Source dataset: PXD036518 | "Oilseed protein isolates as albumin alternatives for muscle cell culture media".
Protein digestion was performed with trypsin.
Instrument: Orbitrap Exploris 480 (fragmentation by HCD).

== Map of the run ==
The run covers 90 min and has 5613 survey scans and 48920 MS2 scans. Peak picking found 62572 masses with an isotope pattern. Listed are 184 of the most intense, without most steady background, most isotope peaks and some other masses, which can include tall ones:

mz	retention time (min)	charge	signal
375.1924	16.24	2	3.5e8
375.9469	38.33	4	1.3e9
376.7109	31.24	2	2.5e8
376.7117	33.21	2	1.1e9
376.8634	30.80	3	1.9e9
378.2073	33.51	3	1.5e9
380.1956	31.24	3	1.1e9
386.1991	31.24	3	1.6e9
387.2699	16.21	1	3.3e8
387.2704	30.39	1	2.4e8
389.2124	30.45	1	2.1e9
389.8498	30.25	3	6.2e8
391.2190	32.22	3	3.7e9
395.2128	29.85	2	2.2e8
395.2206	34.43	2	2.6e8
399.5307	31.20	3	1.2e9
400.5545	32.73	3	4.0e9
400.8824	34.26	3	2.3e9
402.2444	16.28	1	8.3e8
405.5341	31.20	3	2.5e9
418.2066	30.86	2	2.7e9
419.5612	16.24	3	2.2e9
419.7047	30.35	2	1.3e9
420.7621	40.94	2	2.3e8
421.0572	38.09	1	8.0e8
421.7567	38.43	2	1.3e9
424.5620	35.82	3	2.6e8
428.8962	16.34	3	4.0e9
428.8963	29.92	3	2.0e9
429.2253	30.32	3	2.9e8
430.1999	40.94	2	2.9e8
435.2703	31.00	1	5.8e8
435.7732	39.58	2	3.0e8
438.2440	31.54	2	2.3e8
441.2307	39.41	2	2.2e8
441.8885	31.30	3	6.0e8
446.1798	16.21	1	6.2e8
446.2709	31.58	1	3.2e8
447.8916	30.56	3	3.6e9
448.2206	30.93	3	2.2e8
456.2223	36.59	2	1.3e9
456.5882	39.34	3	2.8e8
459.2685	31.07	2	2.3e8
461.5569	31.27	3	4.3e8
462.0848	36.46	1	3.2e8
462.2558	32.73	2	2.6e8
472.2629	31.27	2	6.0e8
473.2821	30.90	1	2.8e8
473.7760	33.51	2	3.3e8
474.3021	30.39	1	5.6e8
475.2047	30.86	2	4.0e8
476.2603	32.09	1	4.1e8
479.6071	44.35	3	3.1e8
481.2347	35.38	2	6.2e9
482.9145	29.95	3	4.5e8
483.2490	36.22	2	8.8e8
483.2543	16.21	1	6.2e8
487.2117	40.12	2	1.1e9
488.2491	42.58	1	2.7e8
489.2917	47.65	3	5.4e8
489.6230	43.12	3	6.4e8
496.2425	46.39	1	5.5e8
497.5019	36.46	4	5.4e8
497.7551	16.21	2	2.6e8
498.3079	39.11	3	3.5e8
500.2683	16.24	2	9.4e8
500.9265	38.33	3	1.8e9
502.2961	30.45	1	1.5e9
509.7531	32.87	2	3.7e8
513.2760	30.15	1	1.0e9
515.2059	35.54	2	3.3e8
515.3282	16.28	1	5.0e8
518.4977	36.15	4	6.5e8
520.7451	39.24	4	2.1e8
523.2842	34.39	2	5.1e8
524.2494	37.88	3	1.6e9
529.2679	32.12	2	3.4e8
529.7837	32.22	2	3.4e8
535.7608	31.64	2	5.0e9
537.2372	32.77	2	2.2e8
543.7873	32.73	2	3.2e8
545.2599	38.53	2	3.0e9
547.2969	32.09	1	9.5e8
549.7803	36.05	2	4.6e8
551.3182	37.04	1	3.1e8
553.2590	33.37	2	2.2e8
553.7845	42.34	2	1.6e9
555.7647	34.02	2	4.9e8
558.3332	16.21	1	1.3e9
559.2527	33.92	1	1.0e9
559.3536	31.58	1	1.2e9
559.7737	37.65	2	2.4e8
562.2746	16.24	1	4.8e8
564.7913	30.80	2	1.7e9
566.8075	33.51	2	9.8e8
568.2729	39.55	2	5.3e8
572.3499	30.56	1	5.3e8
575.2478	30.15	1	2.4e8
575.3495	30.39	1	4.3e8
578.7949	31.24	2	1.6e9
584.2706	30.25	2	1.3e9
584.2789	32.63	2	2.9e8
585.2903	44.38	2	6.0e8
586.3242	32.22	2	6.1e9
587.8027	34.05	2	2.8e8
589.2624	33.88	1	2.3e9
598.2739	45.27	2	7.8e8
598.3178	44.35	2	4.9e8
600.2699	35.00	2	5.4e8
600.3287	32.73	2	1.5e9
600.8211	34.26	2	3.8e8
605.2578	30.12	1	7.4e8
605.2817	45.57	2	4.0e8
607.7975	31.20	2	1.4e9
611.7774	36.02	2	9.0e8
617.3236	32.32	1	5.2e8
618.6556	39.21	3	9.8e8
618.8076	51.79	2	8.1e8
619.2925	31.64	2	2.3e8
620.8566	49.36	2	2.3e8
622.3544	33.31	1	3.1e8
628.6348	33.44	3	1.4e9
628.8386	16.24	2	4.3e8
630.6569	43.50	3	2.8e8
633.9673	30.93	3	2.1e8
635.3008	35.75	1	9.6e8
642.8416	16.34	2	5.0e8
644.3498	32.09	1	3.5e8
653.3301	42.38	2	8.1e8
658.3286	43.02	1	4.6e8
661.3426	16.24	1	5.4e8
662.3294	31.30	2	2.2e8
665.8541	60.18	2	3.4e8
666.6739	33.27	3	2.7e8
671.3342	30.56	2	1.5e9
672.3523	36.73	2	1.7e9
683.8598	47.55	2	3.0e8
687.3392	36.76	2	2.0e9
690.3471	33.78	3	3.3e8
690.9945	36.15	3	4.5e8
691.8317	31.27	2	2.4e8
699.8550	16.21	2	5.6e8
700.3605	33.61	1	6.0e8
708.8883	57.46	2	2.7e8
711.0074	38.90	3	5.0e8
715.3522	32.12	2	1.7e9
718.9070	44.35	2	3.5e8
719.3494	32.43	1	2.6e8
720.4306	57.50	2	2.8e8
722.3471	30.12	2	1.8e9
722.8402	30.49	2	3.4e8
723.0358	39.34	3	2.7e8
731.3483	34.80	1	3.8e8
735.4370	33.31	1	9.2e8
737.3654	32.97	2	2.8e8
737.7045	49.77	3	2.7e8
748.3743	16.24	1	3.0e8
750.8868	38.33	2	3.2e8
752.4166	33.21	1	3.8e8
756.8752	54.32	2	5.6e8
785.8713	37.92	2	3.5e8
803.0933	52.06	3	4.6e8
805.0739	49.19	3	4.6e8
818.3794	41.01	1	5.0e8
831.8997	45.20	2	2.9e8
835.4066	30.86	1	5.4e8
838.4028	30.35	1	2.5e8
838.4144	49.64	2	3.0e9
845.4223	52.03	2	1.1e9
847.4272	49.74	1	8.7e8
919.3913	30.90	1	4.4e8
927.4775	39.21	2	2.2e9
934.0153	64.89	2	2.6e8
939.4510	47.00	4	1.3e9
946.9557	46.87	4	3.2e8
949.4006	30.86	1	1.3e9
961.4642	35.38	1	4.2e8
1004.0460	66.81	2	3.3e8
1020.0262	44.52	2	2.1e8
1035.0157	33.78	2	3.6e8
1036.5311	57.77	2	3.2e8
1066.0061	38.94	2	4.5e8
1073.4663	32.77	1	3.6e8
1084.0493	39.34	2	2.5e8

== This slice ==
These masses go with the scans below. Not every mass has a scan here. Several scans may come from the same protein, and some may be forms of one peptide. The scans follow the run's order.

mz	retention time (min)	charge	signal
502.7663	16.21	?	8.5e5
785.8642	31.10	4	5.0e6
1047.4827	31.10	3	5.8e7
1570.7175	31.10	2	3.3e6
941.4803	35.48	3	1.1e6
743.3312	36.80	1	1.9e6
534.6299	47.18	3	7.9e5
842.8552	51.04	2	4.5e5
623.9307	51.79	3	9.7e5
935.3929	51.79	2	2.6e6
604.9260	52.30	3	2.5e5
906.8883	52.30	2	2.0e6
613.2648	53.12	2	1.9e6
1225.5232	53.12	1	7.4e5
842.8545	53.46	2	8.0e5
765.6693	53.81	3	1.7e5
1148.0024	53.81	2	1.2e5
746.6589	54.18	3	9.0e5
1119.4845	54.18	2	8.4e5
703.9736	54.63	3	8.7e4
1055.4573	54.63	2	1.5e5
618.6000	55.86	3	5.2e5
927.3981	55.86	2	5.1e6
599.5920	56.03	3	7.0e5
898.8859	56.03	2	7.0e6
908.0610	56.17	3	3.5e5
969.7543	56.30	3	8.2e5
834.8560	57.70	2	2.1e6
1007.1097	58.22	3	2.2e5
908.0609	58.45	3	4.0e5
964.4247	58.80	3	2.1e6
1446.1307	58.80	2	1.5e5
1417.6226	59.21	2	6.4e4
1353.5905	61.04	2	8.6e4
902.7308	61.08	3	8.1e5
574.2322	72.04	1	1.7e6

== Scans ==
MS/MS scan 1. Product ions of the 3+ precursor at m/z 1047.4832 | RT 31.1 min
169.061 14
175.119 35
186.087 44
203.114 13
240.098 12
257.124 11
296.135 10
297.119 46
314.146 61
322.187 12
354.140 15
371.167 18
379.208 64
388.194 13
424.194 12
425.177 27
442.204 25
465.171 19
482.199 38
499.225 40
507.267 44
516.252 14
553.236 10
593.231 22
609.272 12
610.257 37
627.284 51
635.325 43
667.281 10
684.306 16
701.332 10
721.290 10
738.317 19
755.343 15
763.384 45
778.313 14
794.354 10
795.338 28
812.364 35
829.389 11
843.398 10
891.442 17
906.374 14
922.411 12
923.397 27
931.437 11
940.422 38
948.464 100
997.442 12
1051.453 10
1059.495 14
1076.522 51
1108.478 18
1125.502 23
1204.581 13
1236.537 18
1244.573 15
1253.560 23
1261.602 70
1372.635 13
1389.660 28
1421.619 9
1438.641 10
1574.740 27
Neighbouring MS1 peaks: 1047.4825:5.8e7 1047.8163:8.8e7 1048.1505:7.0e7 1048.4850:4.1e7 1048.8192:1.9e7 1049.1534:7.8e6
Putative peptide: GQQGQQGQQGQQGQQGQQGQQGQQQQGFR (99%)
Peak annotations: b2-NH3 at 169.061, y1 at 175.119, b2 at 186.087, int. QQ at 257.124, b3-H2O at 296.135, b3-NH3 at 297.119, b3 at 314.146, y2 at 322.187, b4-NH3 at 354.140, b4 at 371.167, y3 at 379.208, int. QQGQ at 442.204, b5-NH3 at 482.199, b5 at 499.225, y4 at 507.267, b6-H2O at 609.272, b6-NH3 at 610.257, b6 at 627.284, y5 at 635.325, b7-NH3 at 667.281, b7 at 684.306, y6 at 763.384, b8-H2O at 794.354, b8-NH3 at 795.338, b8 at 812.364, y15-NH3(2+) at 843.398, y7 at 891.442, b9-H2O at 922.411, b9-NH3 at 923.397, y8-NH3 at 931.437, b9 at 940.422, y8 at 948.464, b10 at 997.442, y9-NH3 at 1059.495, y9 at 1076.522, b11-NH3 at 1108.478, b11 at 1125.502, y10 at 1204.581, b12-NH3 at 1236.537, y11-NH3 at 1244.573, b12 at 1253.560, y11 at 1261.602, y12-NH3 at 1372.635, y12 at 1389.660, b14-NH3 at 1421.619, b14 at 1438.641, y14 at 1574.740

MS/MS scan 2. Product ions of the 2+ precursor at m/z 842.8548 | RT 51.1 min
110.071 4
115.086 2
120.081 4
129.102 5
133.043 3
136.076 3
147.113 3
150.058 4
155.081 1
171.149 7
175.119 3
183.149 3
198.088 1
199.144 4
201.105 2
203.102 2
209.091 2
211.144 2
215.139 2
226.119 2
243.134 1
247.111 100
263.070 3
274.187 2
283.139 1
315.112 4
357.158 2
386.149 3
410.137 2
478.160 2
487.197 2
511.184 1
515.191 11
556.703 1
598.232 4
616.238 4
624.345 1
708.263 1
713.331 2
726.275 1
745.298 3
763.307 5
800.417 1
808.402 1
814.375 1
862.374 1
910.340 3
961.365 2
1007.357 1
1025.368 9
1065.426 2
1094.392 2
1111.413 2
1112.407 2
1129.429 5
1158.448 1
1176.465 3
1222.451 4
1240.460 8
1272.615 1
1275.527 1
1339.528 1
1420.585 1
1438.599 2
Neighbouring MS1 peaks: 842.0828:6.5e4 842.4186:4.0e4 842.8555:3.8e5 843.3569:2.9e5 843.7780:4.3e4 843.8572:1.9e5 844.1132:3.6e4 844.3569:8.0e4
Putative peptide: VVPGC[Carbamidomethyl]AETFM[Oxidation]DSQPM (70%); alternatively another sequence or form (30%)
Peak annotations: immonium F at 120.081, immonium C(cam) at 133.043, y1 at 150.058, int. PG at 155.081, a2 at 171.149, b2 at 199.144, int. QP at 226.119, y2 at 247.111, int. M[Oxidation]D at 263.070, int. PGC[Carbamidomethyl] at 315.112, y3-H2O at 357.158, int. PGC[Carbamidomethyl]A at 386.149, int. FM[Oxidation]D at 410.137, int. M[Oxidation]DSQ at 478.160, int. TFM[Oxidation]D at 511.184, int. PGC[Carbamidomethyl]AE at 515.191, int. PGC[Carbamidomethyl]AET at 616.238, b7 at 713.331, b8 at 814.375, b13-H2O at 1420.585, b13 at 1438.599

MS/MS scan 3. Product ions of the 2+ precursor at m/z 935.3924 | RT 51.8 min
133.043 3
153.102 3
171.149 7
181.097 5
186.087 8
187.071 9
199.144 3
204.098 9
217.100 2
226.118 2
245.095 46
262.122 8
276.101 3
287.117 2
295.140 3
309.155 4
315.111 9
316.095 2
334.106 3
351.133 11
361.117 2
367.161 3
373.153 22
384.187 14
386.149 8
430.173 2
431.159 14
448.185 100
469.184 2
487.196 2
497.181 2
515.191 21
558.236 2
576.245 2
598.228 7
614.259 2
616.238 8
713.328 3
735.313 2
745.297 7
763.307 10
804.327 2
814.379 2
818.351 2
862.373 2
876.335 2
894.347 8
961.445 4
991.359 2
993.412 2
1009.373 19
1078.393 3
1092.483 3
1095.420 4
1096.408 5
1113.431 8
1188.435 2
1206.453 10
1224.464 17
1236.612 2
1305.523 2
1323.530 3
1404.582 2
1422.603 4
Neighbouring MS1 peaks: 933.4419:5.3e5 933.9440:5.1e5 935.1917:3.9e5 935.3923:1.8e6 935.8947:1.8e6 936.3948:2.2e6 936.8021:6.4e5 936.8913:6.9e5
Putative peptide: VVPGC[Carbamidomethyl]AETFMDSQPM[Oxidation]QG (95%)
Peak annotations: immonium C(cam) at 133.043, a2 at 171.149, y2-H2O at 186.087, y2-NH3 at 187.071, b2 at 199.144, y2 at 204.098, int. PGC[Carbamidomethyl] at 315.111, y3-NH3 at 334.106, y3 at 351.133, int. C[Carbamidomethyl]AE at 361.117, int. QPM[Oxidation] at 373.153, y4-CH4SO at 384.187, int. PGC[Carbamidomethyl]A at 386.149, y4-H2O at 430.173, y4-NH3 at 431.159, y4 at 448.185, int. PGC[Carbamidomethyl]AE at 515.191, y5 at 576.245, int. PGC[Carbamidomethyl]AET at 616.238, b7 at 713.328, b8 at 814.379, b9 at 961.445, b10 at 1092.483, b13-H2O at 1404.582, b13 at 1422.603

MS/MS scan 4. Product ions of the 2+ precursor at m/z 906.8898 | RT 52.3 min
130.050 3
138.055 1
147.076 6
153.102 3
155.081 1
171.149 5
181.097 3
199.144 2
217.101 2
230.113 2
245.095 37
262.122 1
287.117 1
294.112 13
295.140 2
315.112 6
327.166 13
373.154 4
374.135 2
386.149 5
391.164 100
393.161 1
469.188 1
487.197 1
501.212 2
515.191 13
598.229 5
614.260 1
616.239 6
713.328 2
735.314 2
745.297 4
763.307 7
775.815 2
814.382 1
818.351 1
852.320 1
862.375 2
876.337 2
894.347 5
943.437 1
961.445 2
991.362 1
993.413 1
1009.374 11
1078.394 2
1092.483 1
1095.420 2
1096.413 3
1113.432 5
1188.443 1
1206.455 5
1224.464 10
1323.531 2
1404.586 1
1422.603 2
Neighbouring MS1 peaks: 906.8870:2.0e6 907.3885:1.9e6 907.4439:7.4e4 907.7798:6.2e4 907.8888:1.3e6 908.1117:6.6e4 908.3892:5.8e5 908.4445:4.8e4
Against scan 3, the neutral mass is about 57.01 Da lighter. Recurring here: scan 3's b2, b7, b8, b9, b10 and b13.
Putative peptide: VVPGC[Carbamidomethyl]AETFMDSQPM[Oxidation]Q (90%)
Peak annotations: y1-NH3 at 130.050, y1 at 147.076, int. PG at 155.081, a2 at 171.149, b2 at 199.144, int. PM[Oxidation]-CO at 217.101, y2-CH4SO at 230.113, int. PM[Oxidation] at 245.095, y2 at 294.112, int. PGC[Carbamidomethyl] at 315.112, y3-CH4SO at 327.166, y3-H2O at 373.154, y3-NH3 at 374.135, int. PGC[Carbamidomethyl]A at 386.149, y3 at 391.164, y4-H2O at 501.212, int. PGC[Carbamidomethyl]AE at 515.191, int. PGC[Carbamidomethyl]AET at 616.239, b7 at 713.328, b8 at 814.382, y7 at 852.320, b9-H2O at 943.437, b9 at 961.445, b10 at 1092.483, b13-H2O at 1404.586, b13 at 1422.603

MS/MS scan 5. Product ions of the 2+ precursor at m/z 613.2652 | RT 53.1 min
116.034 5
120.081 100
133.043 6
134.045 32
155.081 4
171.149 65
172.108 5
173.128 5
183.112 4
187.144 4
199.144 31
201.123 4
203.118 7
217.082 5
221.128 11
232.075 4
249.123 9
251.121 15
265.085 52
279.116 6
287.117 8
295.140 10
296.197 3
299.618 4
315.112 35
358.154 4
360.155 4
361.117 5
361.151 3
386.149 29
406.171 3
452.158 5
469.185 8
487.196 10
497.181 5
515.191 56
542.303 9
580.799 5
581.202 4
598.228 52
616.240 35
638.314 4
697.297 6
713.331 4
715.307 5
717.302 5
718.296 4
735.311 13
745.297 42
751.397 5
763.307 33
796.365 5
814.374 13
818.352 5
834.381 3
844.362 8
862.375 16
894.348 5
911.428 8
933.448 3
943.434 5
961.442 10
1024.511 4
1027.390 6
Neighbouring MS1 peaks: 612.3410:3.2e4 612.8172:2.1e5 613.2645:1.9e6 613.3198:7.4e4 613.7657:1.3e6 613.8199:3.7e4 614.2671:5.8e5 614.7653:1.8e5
Compared with scan 4, this peptide measures about 587.25 Da lighter. Shared peaks include scan 4's b2, b7, b8 and b9.
Putative peptide: VVPGC[Carbamidomethyl]AETFMD (99%)
Peak annotations: y1-H2O at 116.034, immonium F at 120.081, immonium C(cam) at 133.043, y1 at 134.045, a2 at 171.149, b2 at 199.144, y2 at 265.085, b3 at 296.197, int. PGC[Carbamidomethyl] at 315.112, int. C[Carbamidomethyl]AE at 361.117, int. PGC[Carbamidomethyl]A at 386.149, int. PGC[Carbamidomethyl]AE at 515.191, int. PGC[Carbamidomethyl]AET at 616.240, b7 at 713.331, b8-H2O at 796.365, b8 at 814.374, a9 at 933.448, b9-H2O at 943.434, b9 at 961.442, y9 at 1027.390

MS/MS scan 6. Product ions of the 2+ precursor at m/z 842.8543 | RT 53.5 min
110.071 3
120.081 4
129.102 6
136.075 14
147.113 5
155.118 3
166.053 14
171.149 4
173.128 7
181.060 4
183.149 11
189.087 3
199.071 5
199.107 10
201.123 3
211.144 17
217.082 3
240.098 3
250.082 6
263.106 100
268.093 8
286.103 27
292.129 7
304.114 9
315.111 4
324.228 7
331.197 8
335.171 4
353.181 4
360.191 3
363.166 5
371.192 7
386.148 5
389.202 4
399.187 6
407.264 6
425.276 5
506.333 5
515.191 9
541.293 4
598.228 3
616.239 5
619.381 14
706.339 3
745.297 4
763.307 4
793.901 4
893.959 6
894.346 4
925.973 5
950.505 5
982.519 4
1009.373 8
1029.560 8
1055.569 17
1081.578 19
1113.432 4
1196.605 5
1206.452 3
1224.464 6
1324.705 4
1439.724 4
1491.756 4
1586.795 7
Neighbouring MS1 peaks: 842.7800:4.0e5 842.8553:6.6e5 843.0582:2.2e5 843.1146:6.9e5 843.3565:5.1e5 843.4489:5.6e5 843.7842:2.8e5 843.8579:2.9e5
Putative peptide: VVPGC[Carbamidomethyl]AETFMDSQPM[Oxidation] (35%); alternatively another sequence or form (65%)
Peak annotations: immonium F at 120.081, y1 at 166.053, a2 at 171.149, y2-CH4SO at 199.107, y2 at 263.106, int. PGC[Carbamidomethyl] at 315.111, int. PGC[Carbamidomethyl]A at 386.148, int. PGC[Carbamidomethyl]AE at 515.191, int. PGC[Carbamidomethyl]AET at 616.239

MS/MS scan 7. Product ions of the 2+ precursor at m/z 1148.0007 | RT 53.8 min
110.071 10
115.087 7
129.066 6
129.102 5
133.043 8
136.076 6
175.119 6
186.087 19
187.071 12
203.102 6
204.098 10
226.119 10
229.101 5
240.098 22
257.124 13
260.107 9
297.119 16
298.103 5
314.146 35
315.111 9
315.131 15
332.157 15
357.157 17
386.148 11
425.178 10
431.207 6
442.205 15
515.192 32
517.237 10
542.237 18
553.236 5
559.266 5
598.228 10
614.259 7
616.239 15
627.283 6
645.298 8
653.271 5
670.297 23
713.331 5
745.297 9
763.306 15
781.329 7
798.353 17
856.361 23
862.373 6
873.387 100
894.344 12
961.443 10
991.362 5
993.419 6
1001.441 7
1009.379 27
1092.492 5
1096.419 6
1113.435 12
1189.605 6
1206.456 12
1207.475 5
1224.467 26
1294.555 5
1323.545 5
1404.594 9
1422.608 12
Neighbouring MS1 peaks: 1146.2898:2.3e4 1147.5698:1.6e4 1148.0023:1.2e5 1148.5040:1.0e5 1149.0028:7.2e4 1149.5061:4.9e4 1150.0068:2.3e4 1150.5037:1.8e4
Relative to scan 3, this peptide measures about 425.22 Da heavier. The peaks in common include scan 3's b7, b9, b10, b13 and y2. Shifted by that mass: scan 3's y4 to 873.387 (y8 here), y5 to 1001.441 (y9 here).
Putative peptide: VVPGC[Carbamidomethyl]AETFMDSQPMQGQQQG (90%)
Peak annotations: immonium C(cam) at 133.043, y2-H2O at 186.087, y2-NH3 at 187.071, y2 at 204.098, y3-H2O at 314.146, int. PGC[Carbamidomethyl] at 315.111, y3-NH3 at 315.131, y3 at 332.157, int. QPM at 357.157, int. PGC[Carbamidomethyl]A at 386.148, y4-H2O at 442.205, int. PGC[Carbamidomethyl]AE at 515.192, y5 at 517.237, int. PMQGQ at 542.237, int. PGC[Carbamidomethyl]AET at 616.239, y6 at 645.298, int. PMQGQQ at 670.297, b7 at 713.331, y8-NH3 at 856.361, y8 at 873.387, b9 at 961.443, y9 at 1001.441, b10 at 1092.492, b12 at 1294.555, b13-H2O at 1404.594, b13 at 1422.608

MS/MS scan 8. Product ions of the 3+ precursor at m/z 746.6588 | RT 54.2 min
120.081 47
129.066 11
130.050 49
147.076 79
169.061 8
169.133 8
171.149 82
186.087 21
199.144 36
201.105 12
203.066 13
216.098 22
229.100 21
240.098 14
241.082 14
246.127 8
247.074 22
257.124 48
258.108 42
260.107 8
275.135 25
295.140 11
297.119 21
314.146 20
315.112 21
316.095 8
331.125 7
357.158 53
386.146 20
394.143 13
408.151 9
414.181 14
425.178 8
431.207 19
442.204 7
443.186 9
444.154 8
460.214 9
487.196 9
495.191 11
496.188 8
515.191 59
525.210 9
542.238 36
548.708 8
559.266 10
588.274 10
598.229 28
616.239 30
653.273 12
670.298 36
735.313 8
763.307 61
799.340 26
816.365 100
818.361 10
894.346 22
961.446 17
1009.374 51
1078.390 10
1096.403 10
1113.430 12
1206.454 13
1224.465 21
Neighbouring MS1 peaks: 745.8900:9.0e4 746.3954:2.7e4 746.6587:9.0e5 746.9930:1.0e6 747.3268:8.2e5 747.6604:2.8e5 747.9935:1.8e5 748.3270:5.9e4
Compared with scan 7, the neutral mass is about 57.03 Da lighter. Recurring here: that scan's b9. Moved by the same mass: scan 7's y5 to 460.214 (y4 here), y6 to 588.274 (y5 here), y8 to 816.365 (y7 here).
Putative peptide: VVPGC[Carbamidomethyl]AETFMDSQPMQGQQQ (90%)
Peak annotations: immonium F at 120.081, y1-H2O at 129.066, y1-NH3 at 130.050, y1 at 147.076, a2 at 171.149, b2 at 199.144, y2-H2O at 257.124, y2-NH3 at 258.108, y2 at 275.135, int. QGQ at 314.146, int. PGC[Carbamidomethyl] at 315.112, int. DSQ at 331.125, int. QPM at 357.158, int. PGC[Carbamidomethyl]A at 386.146, int. FMD at 394.143, int. VPGC[Carbamidomethyl] at 414.181, y4-H2O at 442.204, y4-NH3 at 443.186, y4 at 460.214, int. TFMD at 495.191, int. PGC[Carbamidomethyl]AE at 515.191, int. PMQGQ at 542.238, y5 at 588.274, int. PGC[Carbamidomethyl]AET at 616.239, int. PMQGQQ at 670.298, y7-NH3 at 799.340, y7 at 816.365, b9 at 961.446

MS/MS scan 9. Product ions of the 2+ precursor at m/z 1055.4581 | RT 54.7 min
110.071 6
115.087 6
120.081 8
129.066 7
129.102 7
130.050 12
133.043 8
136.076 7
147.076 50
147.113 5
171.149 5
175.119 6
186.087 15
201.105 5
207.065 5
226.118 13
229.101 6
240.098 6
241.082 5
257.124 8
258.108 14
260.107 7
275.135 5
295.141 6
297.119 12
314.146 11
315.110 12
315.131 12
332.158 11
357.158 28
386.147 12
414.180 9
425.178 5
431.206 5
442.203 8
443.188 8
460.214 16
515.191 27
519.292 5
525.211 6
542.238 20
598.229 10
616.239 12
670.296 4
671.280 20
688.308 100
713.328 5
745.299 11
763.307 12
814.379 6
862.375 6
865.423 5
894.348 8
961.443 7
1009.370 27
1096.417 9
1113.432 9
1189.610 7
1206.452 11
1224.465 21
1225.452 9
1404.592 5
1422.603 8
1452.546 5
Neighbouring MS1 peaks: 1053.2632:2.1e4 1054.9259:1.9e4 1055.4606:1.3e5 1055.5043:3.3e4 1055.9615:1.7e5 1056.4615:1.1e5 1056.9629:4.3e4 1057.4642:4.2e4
Against scan 8, the neutral mass is about 128.05 Da lighter. Shared peaks include that scan's b9, y1 and y2. Shifted by that mass: scan 8's y4 to 332.158 (y3 here), y5 to 460.214 (y4 here), y7 to 688.308 (y6 here).
Putative peptide: VVPGC[Carbamidomethyl]AETFMDSQPMQGQQ (90%)
Peak annotations: immonium F at 120.081, y1-H2O at 129.066, y1-NH3 at 130.050, immonium C(cam) at 133.043, y1 at 147.076, a2 at 171.149, y2-H2O at 257.124, y2-NH3 at 258.108, y2 at 275.135, y3-H2O at 314.146, int. PGC[Carbamidomethyl] at 315.110, y3-NH3 at 315.131, y3 at 332.158, int. QPM at 357.158, int. PGC[Carbamidomethyl]A at 386.147, int. VPGC[Carbamidomethyl] at 414.180, y4-H2O at 442.203, y4-NH3 at 443.188, y4 at 460.214, int. PGC[Carbamidomethyl]AE at 515.191, int. PMQGQ at 542.238, int. PGC[Carbamidomethyl]AET at 616.239, y6-NH3 at 671.280, y6 at 688.308, b7 at 713.328, b8 at 814.379, b9 at 961.443, b13-H2O at 1404.592, b13 at 1422.603

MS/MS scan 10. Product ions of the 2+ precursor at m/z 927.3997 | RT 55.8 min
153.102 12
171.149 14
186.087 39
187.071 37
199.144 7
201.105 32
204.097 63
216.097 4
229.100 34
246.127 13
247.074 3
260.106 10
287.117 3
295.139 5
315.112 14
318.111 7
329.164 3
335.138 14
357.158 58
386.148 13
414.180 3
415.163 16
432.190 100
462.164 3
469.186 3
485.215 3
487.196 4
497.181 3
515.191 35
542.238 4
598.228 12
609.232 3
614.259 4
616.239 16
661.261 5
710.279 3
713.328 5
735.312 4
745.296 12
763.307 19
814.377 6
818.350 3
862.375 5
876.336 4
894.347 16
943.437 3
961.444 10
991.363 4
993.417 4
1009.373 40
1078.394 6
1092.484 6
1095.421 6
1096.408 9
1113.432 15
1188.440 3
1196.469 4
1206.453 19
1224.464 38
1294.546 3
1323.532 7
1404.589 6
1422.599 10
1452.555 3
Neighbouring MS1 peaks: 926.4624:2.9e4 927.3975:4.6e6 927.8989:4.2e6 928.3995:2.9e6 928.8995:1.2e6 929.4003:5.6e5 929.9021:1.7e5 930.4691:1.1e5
Relative to scan 3, the neutral mass is about 15.99 Da lighter. The peaks in common include scan 3's b2, b7, b8, b9, b10, b13 and y2. Moved by the same mass: that scan's y4 to 432.190.
Putative peptide: VVPGC[Carbamidomethyl]AETFMDSQPMQG (99%)
Peak annotations: a2 at 171.149, y2-H2O at 186.087, y2-NH3 at 187.071, b2 at 199.144, y2 at 204.097, int. PGC[Carbamidomethyl] at 315.112, y3-NH3 at 318.111, y3 at 335.138, int. QPM at 357.158, int. PGC[Carbamidomethyl]A at 386.148, y4-H2O at 414.180, y4-NH3 at 415.163, y4 at 432.190, int. C[Carbamidomethyl]AET at 462.164, int. QPMQ at 485.215, int. PGC[Carbamidomethyl]AE at 515.191, int. PGC[Carbamidomethyl]AET at 616.239, b7 at 713.328, b8 at 814.377, b9-H2O at 943.437, b9 at 961.444, b10 at 1092.484, b12 at 1294.546, y12-H2O at 1323.532, b13-H2O at 1404.589, b13 at 1422.599

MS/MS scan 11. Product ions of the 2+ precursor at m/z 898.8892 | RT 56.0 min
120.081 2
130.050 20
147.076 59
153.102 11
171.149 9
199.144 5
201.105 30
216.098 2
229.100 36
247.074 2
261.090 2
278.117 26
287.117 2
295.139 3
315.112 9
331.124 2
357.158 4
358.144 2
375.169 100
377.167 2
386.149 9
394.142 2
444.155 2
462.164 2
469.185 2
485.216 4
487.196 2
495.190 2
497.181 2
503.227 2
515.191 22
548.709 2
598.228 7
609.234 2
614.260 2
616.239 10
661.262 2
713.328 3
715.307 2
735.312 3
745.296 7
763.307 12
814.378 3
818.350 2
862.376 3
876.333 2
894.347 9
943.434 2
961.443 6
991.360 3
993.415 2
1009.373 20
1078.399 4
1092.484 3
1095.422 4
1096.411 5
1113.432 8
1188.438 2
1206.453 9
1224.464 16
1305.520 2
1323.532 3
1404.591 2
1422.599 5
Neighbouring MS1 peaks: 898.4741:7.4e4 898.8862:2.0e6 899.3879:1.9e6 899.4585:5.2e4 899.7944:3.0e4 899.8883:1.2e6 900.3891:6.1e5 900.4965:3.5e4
Relative to scan 4, the neutral mass is about 16.00 Da lighter. Recurring here: that scan's b2, b7, b8, b9, b10, b13 and y1. Moved by the same mass: that scan's y2 to 278.117, y3 to 375.169.
Putative peptide: VVPGC[Carbamidomethyl]AETFMDSQPMQ (99%)
Peak annotations: immonium F at 120.081, y1-NH3 at 130.050, y1 at 147.076, a2 at 171.149, b2 at 199.144, int. PM-CO at 201.105, int. SQ at 216.098, int. PM at 229.100, int. MD at 247.074, y2-NH3 at 261.090, y2 at 278.117, int. PGC[Carbamidomethyl] at 315.112, int. DSQ at 331.124, y3-H2O at 357.158, y3-NH3 at 358.144, y3 at 375.169, int. PGC[Carbamidomethyl]A at 386.149, int. FMD at 394.142, int. C[Carbamidomethyl]AET at 462.164, y4-H2O at 485.216, int. TFMD at 495.190, y4 at 503.227, int. PGC[Carbamidomethyl]AE at 515.191, int. PGC[Carbamidomethyl]AET at 616.239, b7 at 713.328, b8 at 814.378, b9-H2O at 943.434, b9 at 961.443, b10 at 1092.484, b13-H2O at 1404.591, b13 at 1422.599

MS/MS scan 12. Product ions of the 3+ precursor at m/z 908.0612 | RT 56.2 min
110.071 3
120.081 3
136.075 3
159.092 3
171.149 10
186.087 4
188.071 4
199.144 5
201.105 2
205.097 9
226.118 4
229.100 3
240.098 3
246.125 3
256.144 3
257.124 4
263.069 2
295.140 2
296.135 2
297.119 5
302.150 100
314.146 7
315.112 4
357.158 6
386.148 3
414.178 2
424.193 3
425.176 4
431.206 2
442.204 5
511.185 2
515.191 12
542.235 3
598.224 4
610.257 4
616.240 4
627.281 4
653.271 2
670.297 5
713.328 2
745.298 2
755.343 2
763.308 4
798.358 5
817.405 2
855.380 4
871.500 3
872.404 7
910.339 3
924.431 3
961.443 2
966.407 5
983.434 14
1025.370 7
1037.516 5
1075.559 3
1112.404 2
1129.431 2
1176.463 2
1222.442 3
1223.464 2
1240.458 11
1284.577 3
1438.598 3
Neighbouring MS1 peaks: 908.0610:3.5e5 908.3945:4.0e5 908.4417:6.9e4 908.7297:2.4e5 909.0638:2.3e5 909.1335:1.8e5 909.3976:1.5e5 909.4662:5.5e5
Relative to scan 3, this peptide measures about 852.39 Da heavier. The peaks in common include that scan's b2, b7 and b9.
Putative peptide: VVPGC[Carbamidomethyl]AETFM[Oxidation]DSQPMQGQQQGQPW (90%)
Peak annotations: immonium F at 120.081, immonium W at 159.092, a2 at 171.149, b2 at 199.144, y1 at 205.097, y2 at 302.150, int. QGQ at 314.146, int. PGC[Carbamidomethyl] at 315.112, int. QPM at 357.158, int. PGC[Carbamidomethyl]A at 386.148, int. VPGC[Carbamidomethyl] at 414.178, int. QGQQ at 442.204, int. TFM[Oxidation]D at 511.185, int. PGC[Carbamidomethyl]AE at 515.191, int. PMQGQ at 542.235, int. PGC[Carbamidomethyl]AET at 616.240, int. PMQGQQ at 670.297, b7 at 713.328, b9 at 961.443, y11 at 1284.577, b13 at 1438.598

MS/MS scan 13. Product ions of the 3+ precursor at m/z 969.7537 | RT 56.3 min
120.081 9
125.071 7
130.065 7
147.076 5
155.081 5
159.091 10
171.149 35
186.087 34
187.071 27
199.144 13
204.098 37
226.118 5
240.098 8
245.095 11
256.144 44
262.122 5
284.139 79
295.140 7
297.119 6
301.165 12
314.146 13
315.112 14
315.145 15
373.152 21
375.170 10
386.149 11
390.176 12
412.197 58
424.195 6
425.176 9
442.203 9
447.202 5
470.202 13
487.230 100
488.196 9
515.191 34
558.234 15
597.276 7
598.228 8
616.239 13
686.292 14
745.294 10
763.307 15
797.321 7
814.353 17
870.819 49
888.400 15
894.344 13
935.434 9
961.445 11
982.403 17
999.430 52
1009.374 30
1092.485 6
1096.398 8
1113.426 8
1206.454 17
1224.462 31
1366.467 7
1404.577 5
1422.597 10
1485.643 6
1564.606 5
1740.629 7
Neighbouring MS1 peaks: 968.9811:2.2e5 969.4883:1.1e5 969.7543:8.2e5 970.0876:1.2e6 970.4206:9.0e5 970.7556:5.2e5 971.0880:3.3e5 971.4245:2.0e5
Compared with scan 12, the neutral mass is about 185.08 Da heavier. Shared peaks include that scan's b2 and b9. Moved by the same mass: scan 12's y1 to 390.176 (y3 here), y2 to 487.230 (y4 here).
Putative peptide: VVPGC[Carbamidomethyl]AETFMDSQPM[Oxidation]QGQQQGQPWQG (80%); alternatively VVPGC[Carbamidomethyl]AETFMDSQP[Oxidation]MQGQQQGQPWQG (5%)
Peak annotations (top candidate): immonium F at 120.081, immonium W at 159.091, a2 at 171.149, y2-H2O at 186.087, y2-NH3 at 187.071, b2 at 199.144, y2 at 204.098, int. QGQ at 314.146, int. PGC[Carbamidomethyl] at 315.112, y3-NH3 at 373.152, int. PGC[Carbamidomethyl]A at 386.149, y3 at 390.176, int. QPW at 412.197, int. QGQQ at 442.203, y4-NH3 at 470.202, y4 at 487.230, int. PGC[Carbamidomethyl]AE at 515.191, int. PM[Oxidation]QGQ at 558.234, int. PGC[Carbamidomethyl]AET at 616.239, int. PM[Oxidation]QGQQ at 686.292, b9 at 961.445, b10 at 1092.485, b13 at 1422.597, y13 at 1485.643

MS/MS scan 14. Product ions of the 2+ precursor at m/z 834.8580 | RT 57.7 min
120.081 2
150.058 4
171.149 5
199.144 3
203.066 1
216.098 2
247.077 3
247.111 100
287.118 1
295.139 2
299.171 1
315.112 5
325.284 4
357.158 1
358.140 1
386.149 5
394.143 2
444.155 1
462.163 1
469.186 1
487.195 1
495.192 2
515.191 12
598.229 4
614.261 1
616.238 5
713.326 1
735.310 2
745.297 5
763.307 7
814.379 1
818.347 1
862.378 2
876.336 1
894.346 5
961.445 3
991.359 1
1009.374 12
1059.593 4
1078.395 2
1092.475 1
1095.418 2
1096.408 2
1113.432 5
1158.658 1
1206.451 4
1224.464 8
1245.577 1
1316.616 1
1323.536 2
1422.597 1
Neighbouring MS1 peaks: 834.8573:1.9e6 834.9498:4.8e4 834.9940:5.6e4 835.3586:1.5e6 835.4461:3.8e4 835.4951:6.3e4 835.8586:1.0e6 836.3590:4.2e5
Relative to scan 11, this peptide measures about 128.06 Da lighter. Shared peaks include scan 11's b2, b7, b8, b9, b10 and b13. Shifted by that mass: that scan's y2 to 150.058 (y1 here), y3 to 247.111 (y2 here).
Putative peptide: VVPGC[Carbamidomethyl]AETFMDSQPM (99%)
Peak annotations: immonium F at 120.081, y1 at 150.058, a2 at 171.149, b2 at 199.144, int. DS at 203.066, int. SQ at 216.098, y2 at 247.111, int. PGC[Carbamidomethyl] at 315.112, y3-H2O at 357.158, y3-NH3 at 358.140, int. PGC[Carbamidomethyl]A at 386.149, int. FMD at 394.143, int. C[Carbamidomethyl]AET at 462.163, int. TFMD at 495.192, int. PGC[Carbamidomethyl]AE at 515.191, int. PGC[Carbamidomethyl]AET at 616.238, b7 at 713.326, b8 at 814.379, b9 at 961.445, b10 at 1092.475, b13 at 1422.597

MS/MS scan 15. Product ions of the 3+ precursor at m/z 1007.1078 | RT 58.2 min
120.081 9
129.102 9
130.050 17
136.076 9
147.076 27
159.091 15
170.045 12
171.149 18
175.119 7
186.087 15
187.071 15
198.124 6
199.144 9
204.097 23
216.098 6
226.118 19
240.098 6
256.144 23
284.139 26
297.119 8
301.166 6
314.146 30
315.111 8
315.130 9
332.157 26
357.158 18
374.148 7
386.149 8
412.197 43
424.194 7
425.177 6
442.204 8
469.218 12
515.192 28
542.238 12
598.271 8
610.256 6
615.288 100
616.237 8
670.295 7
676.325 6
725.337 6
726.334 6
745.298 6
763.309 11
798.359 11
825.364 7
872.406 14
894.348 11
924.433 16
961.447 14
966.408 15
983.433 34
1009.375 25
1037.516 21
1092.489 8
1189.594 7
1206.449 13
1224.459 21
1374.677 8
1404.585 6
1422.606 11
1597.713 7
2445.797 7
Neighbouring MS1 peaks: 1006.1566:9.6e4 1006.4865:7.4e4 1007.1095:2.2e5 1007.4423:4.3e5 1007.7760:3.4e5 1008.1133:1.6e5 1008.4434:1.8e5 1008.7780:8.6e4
Compared with scan 7, the neutral mass is about 724.31 Da heavier. The peaks in common include scan 7's b9, b10 and b13. Shifted by that mass: that scan's y8 to 1597.713 (y14 here).
Putative peptide: VVPGC[Carbamidomethyl]AETFMDSQPMQGQQQGQPWQGQ (90%)
Peak annotations: immonium F at 120.081, y1-NH3 at 130.050, y1 at 147.076, immonium W at 159.091, a2 at 171.149, y2-H2O at 186.087, y2-NH3 at 187.071, b2 at 199.144, y2 at 204.097, y3-H2O at 314.146, int. PGC[Carbamidomethyl] at 315.111, y3-NH3 at 315.130, y3 at 332.157, int. QPM at 357.158, int. PGC[Carbamidomethyl]A at 386.149, int. QPW at 412.197, int. QGQQ at 442.204, int. GQPW at 469.218, int. PGC[Carbamidomethyl]AE at 515.192, int. PMQGQ at 542.238, y5 at 615.288, int. PGC[Carbamidomethyl]AET at 616.237, int. PMQGQQ at 670.295, b9 at 961.447, b10 at 1092.489, b13-H2O at 1404.585, b13 at 1422.606, y14 at 1597.713

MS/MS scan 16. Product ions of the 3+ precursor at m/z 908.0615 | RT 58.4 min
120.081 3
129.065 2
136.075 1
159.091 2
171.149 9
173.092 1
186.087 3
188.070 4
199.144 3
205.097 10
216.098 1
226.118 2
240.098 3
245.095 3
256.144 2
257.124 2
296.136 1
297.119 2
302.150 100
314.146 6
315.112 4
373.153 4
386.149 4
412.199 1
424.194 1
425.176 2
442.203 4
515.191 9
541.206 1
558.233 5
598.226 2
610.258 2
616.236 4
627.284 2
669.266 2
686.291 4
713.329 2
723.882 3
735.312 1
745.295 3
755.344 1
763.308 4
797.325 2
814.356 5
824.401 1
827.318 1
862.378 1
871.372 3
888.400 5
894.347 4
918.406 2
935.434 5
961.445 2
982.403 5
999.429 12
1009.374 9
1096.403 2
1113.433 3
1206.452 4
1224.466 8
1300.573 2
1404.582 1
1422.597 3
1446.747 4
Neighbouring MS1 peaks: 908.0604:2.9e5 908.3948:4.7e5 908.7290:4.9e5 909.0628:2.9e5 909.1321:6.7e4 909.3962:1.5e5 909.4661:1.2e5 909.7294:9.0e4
The same precursor as scan 12, but 2 min later. A modification may sit on another residue here, which would move the fragments between the two sites. Recurring here: that scan's b2, b7, b9, y1 and y2.
Putative peptide: VVPGC[Carbamidomethyl]AETFMDSQPM[Oxidation]QGQQQGQPW (85%); alternatively VVPGC[Carbamidomethyl]AETFMDSQP[Oxidation]MQGQQQGQPW (5%)
Peak annotations (top candidate): immonium F at 120.081, immonium W at 159.091, a2 at 171.149, int. QG at 186.087, b2 at 199.144, y1 at 205.097, int. SQ at 216.098, int. QP at 226.118, int. PM[Oxidation] at 245.095, int. QQ at 257.124, y2 at 302.150, int. QGQ at 314.146, int. PGC[Carbamidomethyl] at 315.112, int. QPM[Oxidation] at 373.153, int. PGC[Carbamidomethyl]A at 386.149, y3-H2O at 412.199, int. QGQQ at 442.203, int. PGC[Carbamidomethyl]AE at 515.191, int. PM[Oxidation]QGQ at 558.233, int. PGC[Carbamidomethyl]AET at 616.236, int. PM[Oxidation]QGQQ at 686.291, b7 at 713.329, b9 at 961.445, y11 at 1300.573, b13-H2O at 1404.582, b13 at 1422.597

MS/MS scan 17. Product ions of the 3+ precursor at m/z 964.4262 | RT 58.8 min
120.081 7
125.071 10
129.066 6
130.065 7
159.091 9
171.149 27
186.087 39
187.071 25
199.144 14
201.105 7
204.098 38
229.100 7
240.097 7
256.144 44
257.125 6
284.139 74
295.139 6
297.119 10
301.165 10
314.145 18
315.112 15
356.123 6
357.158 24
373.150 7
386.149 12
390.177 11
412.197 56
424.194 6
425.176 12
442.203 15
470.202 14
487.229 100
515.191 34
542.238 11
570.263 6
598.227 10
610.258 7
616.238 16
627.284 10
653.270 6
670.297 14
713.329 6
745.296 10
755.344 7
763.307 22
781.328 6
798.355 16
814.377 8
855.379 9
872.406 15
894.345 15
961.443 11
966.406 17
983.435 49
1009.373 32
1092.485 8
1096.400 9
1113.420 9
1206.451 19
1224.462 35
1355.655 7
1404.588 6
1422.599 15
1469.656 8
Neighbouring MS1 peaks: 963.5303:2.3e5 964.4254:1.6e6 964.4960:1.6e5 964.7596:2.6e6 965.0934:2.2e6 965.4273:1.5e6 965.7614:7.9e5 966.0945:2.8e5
Compared with scan 15, the neutral mass is about 128.04 Da lighter. Recurring here: scan 15's b2, b9, b10 and b13. Moved by the same mass: scan 15's y14 to 1469.656 (y13 here).
Putative peptide: VVPGC[Carbamidomethyl]AETFMDSQPMQGQQQGQPWQG (90%)
Peak annotations: immonium F at 120.081, immonium W at 159.091, a2 at 171.149, y2-H2O at 186.087, y2-NH3 at 187.071, b2 at 199.144, y2 at 204.098, int. QGQ at 314.145, int. PGC[Carbamidomethyl] at 315.112, int. QPM at 357.158, y3-NH3 at 373.150, int. PGC[Carbamidomethyl]A at 386.149, y3 at 390.177, int. QPW at 412.197, int. QGQQ at 442.203, y4-NH3 at 470.202, y4 at 487.229, int. PGC[Carbamidomethyl]AE at 515.191, int. PMQGQ at 542.238, int. PGC[Carbamidomethyl]AET at 616.238, int. PMQGQQ at 670.297, b7 at 713.329, b8 at 814.377, b9 at 961.443, b10 at 1092.485, b13-H2O at 1404.588, b13 at 1422.599, y13 at 1469.656

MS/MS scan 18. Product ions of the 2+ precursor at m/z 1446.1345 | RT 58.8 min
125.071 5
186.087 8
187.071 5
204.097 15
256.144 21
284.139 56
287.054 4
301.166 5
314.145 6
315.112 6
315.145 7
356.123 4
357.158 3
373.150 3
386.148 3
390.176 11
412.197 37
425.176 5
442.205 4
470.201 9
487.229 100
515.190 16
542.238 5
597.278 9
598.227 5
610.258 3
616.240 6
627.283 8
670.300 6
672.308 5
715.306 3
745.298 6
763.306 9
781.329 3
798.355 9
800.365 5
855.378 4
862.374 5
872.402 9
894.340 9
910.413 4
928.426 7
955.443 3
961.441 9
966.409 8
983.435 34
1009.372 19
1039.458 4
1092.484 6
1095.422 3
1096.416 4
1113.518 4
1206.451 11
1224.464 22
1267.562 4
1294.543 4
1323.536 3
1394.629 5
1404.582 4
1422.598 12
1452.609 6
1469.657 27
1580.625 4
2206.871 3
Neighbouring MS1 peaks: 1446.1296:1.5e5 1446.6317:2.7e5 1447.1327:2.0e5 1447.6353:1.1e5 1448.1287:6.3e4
The same neutral mass as scan 17, in a different charge state and at about the same time. Shared peaks include scan 17's b9, b10, b13, y2, y3, y4 and y13.
Putative peptide: VVPGC[Carbamidomethyl]AETFMDSQPMQGQQQGQPWQG (90%)
Peak annotations: y2-H2O at 186.087, y2-NH3 at 187.071, y2 at 204.097, int. QGQ at 314.145, int. PGC[Carbamidomethyl] at 315.112, int. QPM at 357.158, y3-NH3 at 373.150, int. PGC[Carbamidomethyl]A at 386.148, y3 at 390.176, int. QPW at 412.197, int. QGQQ at 442.205, y4-NH3 at 470.201, y4 at 487.229, int. PGC[Carbamidomethyl]AE at 515.190, int. PMQGQ at 542.238, int. PGC[Carbamidomethyl]AET at 616.240, int. PMQGQQ at 670.300, y6 at 672.308, y7 at 800.365, y8 at 928.426, b9 at 961.441, y9-NH3 at 1039.458, b10 at 1092.484, b12 at 1294.543, b13-H2O at 1404.582, b13 at 1422.598, y13 at 1469.657

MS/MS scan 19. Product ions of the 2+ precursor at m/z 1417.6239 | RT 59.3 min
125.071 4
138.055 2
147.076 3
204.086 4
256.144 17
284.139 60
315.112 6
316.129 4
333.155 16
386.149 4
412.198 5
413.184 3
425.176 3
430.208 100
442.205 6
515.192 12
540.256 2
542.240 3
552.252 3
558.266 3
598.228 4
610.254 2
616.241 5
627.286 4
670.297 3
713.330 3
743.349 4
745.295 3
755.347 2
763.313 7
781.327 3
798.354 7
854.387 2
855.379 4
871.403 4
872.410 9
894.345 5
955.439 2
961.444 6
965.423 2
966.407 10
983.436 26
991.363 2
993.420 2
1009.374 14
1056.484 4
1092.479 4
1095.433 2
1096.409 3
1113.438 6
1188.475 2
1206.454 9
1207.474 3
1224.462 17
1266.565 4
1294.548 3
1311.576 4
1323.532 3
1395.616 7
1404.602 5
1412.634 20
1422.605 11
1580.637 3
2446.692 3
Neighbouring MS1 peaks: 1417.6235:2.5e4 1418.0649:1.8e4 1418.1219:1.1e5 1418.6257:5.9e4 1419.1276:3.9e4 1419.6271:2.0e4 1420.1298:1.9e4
Compared with scan 18, this peptide measures about 57.02 Da lighter. Recurring here: that scan's b9, b10, b12 and b13. Shifted by that mass: that scan's y2 to 147.076 (y1 here), y3 to 333.155 (y2 here), y4 to 430.208 (y3 here), y7 to 743.349 (y6 here), y8 to 871.403 (y7 here).
Putative peptide: VVPGC[Carbamidomethyl]AETFMDSQPMQGQQQGQPWQ (99%)
Peak annotations: y1 at 147.076, int. PGC[Carbamidomethyl] at 315.112, y2-NH3 at 316.129, y2 at 333.155, int. PGC[Carbamidomethyl]A at 386.149, y3-H2O at 412.198, y3-NH3 at 413.184, y3 at 430.208, int. QGQQ at 442.205, int. PGC[Carbamidomethyl]AE at 515.192, y4-H2O at 540.256, int. PMQGQ at 542.240, y4 at 558.266, int. PGC[Carbamidomethyl]AET at 616.241, int. PMQGQQ at 670.297, b7 at 713.330, y6 at 743.349, y7 at 871.403, b9 at 961.444, y9 at 1056.484, b10 at 1092.479, b12 at 1294.548, y12-NH3 at 1395.616, b13-H2O at 1404.602, y12 at 1412.634, b13 at 1422.605

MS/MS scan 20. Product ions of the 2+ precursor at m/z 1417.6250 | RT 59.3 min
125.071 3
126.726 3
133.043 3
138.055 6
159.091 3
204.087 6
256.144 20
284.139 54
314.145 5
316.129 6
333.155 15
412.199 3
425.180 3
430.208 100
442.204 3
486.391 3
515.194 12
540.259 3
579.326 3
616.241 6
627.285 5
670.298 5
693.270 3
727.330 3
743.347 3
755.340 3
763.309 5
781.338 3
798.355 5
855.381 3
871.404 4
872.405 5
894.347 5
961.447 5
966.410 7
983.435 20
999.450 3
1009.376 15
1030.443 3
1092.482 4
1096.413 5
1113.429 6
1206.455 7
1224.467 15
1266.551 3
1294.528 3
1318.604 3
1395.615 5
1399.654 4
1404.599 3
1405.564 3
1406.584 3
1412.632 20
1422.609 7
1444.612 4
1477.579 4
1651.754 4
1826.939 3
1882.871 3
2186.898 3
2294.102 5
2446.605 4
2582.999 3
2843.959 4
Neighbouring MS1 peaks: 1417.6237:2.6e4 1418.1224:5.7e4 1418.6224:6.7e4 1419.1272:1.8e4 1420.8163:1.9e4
Same precursor as scan 19 and at about the same time. The peaks in common include scan 19's b10, b12, b13, y2, y3, y6, y7 and y12.
Putative peptide: VVPGC[Carbamidomethyl]AETFMDSQPMQGQQQGQPWQ (90%)
Peak annotations: immonium C(cam) at 133.043, immonium W at 159.091, int. QGQ at 314.145, y2-NH3 at 316.129, y2 at 333.155, y3-H2O at 412.199, y3 at 430.208, int. QGQQ at 442.204, int. PGC[Carbamidomethyl]AE at 515.194, y4-H2O at 540.259, int. PGC[Carbamidomethyl]AET at 616.241, int. PMQGQQ at 670.298, y6 at 743.347, y7 at 871.404, b9 at 961.447, b10 at 1092.482, a12 at 1266.551, b12 at 1294.528, y12-NH3 at 1395.615, b13-H2O at 1404.599, b13-NH3 at 1405.564, y12 at 1412.632, b13 at 1422.609

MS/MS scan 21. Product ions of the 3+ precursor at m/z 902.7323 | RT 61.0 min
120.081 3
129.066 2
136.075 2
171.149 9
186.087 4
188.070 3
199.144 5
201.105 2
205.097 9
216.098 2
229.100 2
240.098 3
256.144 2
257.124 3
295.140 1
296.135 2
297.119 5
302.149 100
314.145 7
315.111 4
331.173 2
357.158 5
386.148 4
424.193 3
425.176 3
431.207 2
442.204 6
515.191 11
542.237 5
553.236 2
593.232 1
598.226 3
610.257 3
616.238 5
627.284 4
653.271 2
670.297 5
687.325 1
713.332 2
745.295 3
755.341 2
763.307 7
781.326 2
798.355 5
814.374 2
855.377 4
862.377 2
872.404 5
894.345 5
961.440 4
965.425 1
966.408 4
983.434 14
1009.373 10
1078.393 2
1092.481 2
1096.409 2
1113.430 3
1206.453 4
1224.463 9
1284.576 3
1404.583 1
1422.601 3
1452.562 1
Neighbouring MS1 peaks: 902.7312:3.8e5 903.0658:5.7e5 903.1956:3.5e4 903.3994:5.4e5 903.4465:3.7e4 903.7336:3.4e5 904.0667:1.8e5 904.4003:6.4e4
Against scan 12, the neutral mass is about 15.99 Da lighter. The peaks in common include scan 12's b2, b7, b9, y1, y2 and y11. Moved by the same mass: scan 12's b13 to 1422.601.
Putative peptide: VVPGC[Carbamidomethyl]AETFMDSQPMQGQQQGQPW (90%)
Peak annotations: immonium F at 120.081, a2 at 171.149, int. QG at 186.087, b2 at 199.144, int. PM-CO at 201.105, y1 at 205.097, int. SQ at 216.098, int. PM at 229.100, int. QQ at 257.124, y2 at 302.149, int. QGQ at 314.145, int. PGC[Carbamidomethyl] at 315.111, int. QPM at 357.158, int. PGC[Carbamidomethyl]A at 386.148, int. QGQQ at 442.204, int. PGC[Carbamidomethyl]AE at 515.191, int. PMQGQ at 542.237, int. PGC[Carbamidomethyl]AET at 616.238, int. PMQGQQ at 670.297, b7 at 713.332, b8 at 814.374, b9 at 961.440, b10 at 1092.481, y11 at 1284.576, b13-H2O at 1404.583, b13 at 1422.601

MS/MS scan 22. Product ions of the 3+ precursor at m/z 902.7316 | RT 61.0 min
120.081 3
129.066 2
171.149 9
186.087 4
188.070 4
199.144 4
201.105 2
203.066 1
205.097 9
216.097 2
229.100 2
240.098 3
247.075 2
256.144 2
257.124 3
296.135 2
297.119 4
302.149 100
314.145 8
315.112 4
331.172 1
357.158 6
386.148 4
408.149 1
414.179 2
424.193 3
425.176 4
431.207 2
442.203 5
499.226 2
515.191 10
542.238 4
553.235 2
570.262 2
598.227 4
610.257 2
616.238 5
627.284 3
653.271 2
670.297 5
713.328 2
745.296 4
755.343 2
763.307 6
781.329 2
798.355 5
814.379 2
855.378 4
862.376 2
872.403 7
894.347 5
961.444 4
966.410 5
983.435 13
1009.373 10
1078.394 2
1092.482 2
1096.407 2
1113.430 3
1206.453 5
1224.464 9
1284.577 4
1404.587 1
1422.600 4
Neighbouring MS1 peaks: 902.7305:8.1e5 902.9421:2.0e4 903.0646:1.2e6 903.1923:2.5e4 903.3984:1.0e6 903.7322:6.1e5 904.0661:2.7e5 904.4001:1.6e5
Same precursor as scan 21 and at about the same time. Shared peaks include that scan's b7, b8, b9, b10, b13, y1, y2 and y11.
Putative peptide: VVPGC[Carbamidomethyl]AETFMDSQPMQGQQQGQPW (90%)
Peak annotations: immonium F at 120.081, a2 at 171.149, int. QG at 186.087, b2 at 199.144, int. PM-CO at 201.105, int. DS at 203.066, y1 at 205.097, int. SQ at 216.097, int. PM at 229.100, int. MD at 247.075, int. QQ at 257.124, y2 at 302.149, int. QGQ at 314.145, int. PGC[Carbamidomethyl] at 315.112, int. QPM at 357.158, int. PGC[Carbamidomethyl]A at 386.148, int. VPGC[Carbamidomethyl] at 414.179, int. QGQQ at 442.203, int. PGC[Carbamidomethyl]AE at 515.191, int. PMQGQ at 542.238, int. PGC[Carbamidomethyl]AET at 616.238, int. PMQGQQ at 670.297, b7 at 713.328, b8 at 814.379, b9 at 961.444, b10 at 1092.482, y11 at 1284.577, b13-H2O at 1404.587, b13 at 1422.600

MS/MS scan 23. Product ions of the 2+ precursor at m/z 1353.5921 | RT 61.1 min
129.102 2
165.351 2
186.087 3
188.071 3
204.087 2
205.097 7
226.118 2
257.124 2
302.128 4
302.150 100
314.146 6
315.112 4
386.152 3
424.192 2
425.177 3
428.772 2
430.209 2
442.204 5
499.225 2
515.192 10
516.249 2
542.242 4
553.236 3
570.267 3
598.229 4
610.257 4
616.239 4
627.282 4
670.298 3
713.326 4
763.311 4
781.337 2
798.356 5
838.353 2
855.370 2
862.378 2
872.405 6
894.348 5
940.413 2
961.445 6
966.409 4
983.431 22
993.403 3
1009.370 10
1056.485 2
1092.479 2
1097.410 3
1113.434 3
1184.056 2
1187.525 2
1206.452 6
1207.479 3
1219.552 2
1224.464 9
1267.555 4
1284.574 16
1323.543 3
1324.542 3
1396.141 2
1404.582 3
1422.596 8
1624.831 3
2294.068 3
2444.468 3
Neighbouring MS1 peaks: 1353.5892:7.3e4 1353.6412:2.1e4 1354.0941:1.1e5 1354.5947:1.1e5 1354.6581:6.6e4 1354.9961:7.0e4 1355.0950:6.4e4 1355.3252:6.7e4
Same neutral mass as scan 22, in a different charge state and at about the same time. The peaks in common include that scan's b7, b9, b10, b13, y1, y2 and y11.
Putative peptide: VVPGC[Carbamidomethyl]AETFMDSQPMQGQQQGQPW (90%)
Peak annotations: int. QG at 186.087, y1 at 205.097, int. QP at 226.118, int. QQ at 257.124, y2 at 302.150, int. QGQ at 314.146, int. PGC[Carbamidomethyl] at 315.112, int. PGC[Carbamidomethyl]A at 386.152, y3 at 430.209, int. QGQQ at 442.204, int. PGC[Carbamidomethyl]AE at 515.192, int. PMQGQ at 542.242, int. PGC[Carbamidomethyl]AET at 616.239, int. PMQGQQ at 670.298, b7 at 713.326, b9 at 961.445, y9 at 1056.485, b10 at 1092.479, y10 at 1187.525, y11-NH3 at 1267.555, y11 at 1284.574, b13-H2O at 1404.582, b13 at 1422.596

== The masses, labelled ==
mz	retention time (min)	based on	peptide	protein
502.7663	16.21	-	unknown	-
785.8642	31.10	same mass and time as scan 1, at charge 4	GQQGQQGQQGQQGQQGQQGQQGQQQQGFR	CRU1
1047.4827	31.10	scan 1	GQQGQQGQQGQQGQQGQQGQQGQQQQGFR	CRU1
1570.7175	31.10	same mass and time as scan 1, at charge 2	GQQGQQGQQGQQGQQGQQGQQGQQQQGFR	CRU1
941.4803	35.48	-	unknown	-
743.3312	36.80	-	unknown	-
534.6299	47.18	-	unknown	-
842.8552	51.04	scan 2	VVPGC[Carbamidomethyl]AETFM[Oxidation]DSQPM (uncertain)	CRU1, if the peptide is right
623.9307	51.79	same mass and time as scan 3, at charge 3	VVPGC[Carbamidomethyl]AETFMDSQPM[Oxidation]QG	CRU1
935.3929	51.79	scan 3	VVPGC[Carbamidomethyl]AETFMDSQPM[Oxidation]QG	CRU1
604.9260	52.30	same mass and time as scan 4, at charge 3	VVPGC[Carbamidomethyl]AETFMDSQPM[Oxidation]Q	CRU1
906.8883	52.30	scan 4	VVPGC[Carbamidomethyl]AETFMDSQPM[Oxidation]Q	CRU1
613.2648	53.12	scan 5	VVPGC[Carbamidomethyl]AETFMD	CRU1
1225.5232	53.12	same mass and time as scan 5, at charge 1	VVPGC[Carbamidomethyl]AETFMD	CRU1
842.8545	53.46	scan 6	VVPGC[Carbamidomethyl]AETFMDSQPM[Oxidation] (only a guess)	CRU1, if the peptide is right
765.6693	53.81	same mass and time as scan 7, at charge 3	VVPGC[Carbamidomethyl]AETFMDSQPMQGQQQG	CRU1
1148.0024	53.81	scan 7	VVPGC[Carbamidomethyl]AETFMDSQPMQGQQQG	CRU1
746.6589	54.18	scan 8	VVPGC[Carbamidomethyl]AETFMDSQPMQGQQQ	CRU1
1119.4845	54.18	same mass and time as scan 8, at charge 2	VVPGC[Carbamidomethyl]AETFMDSQPMQGQQQ	CRU1
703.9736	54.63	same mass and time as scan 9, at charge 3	VVPGC[Carbamidomethyl]AETFMDSQPMQGQQ	CRU1
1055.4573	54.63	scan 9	VVPGC[Carbamidomethyl]AETFMDSQPMQGQQ	CRU1
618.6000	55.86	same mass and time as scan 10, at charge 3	VVPGC[Carbamidomethyl]AETFMDSQPMQG	CRU1
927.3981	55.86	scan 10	VVPGC[Carbamidomethyl]AETFMDSQPMQG	CRU1
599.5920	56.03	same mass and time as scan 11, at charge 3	VVPGC[Carbamidomethyl]AETFMDSQPMQ	CRU1
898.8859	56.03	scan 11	VVPGC[Carbamidomethyl]AETFMDSQPMQ	CRU1
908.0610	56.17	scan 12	VVPGC[Carbamidomethyl]AETFM[Oxidation]DSQPMQGQQQGQPW	CRU1
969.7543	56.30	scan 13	VVPGC[Carbamidomethyl]AETFMDSQPM[Oxidation]QGQQQGQPWQG (site uncertain)	CRU1
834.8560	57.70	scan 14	VVPGC[Carbamidomethyl]AETFMDSQPM	CRU1
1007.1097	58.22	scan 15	VVPGC[Carbamidomethyl]AETFMDSQPMQGQQQGQPWQGQ	CRU1
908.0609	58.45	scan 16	VVPGC[Carbamidomethyl]AETFMDSQPM[Oxidation]QGQQQGQPW (site uncertain)	CRU1
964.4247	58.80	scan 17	VVPGC[Carbamidomethyl]AETFMDSQPMQGQQQGQPWQG	CRU1
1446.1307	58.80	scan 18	VVPGC[Carbamidomethyl]AETFMDSQPMQGQQQGQPWQG	CRU1
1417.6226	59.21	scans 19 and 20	VVPGC[Carbamidomethyl]AETFMDSQPMQGQQQGQPWQ	CRU1
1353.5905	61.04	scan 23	VVPGC[Carbamidomethyl]AETFMDSQPMQGQQQGQPW	CRU1
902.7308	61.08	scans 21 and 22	VVPGC[Carbamidomethyl]AETFMDSQPMQGQQQGQPW	CRU1
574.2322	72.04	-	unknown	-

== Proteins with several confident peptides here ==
- Scans 1, 3, 4, 5, 7, 8, 9, 10, 11, 12, 13, 14, 15, 16, 17, 18, 19, 20, 21, 22 and 23: 12 peptides of Cruciferin CRU1 (CRU1, P33525). These scans cover residues 109-135 and 146-174 of its 509 residues. Scans 2 and 6 may belong here too.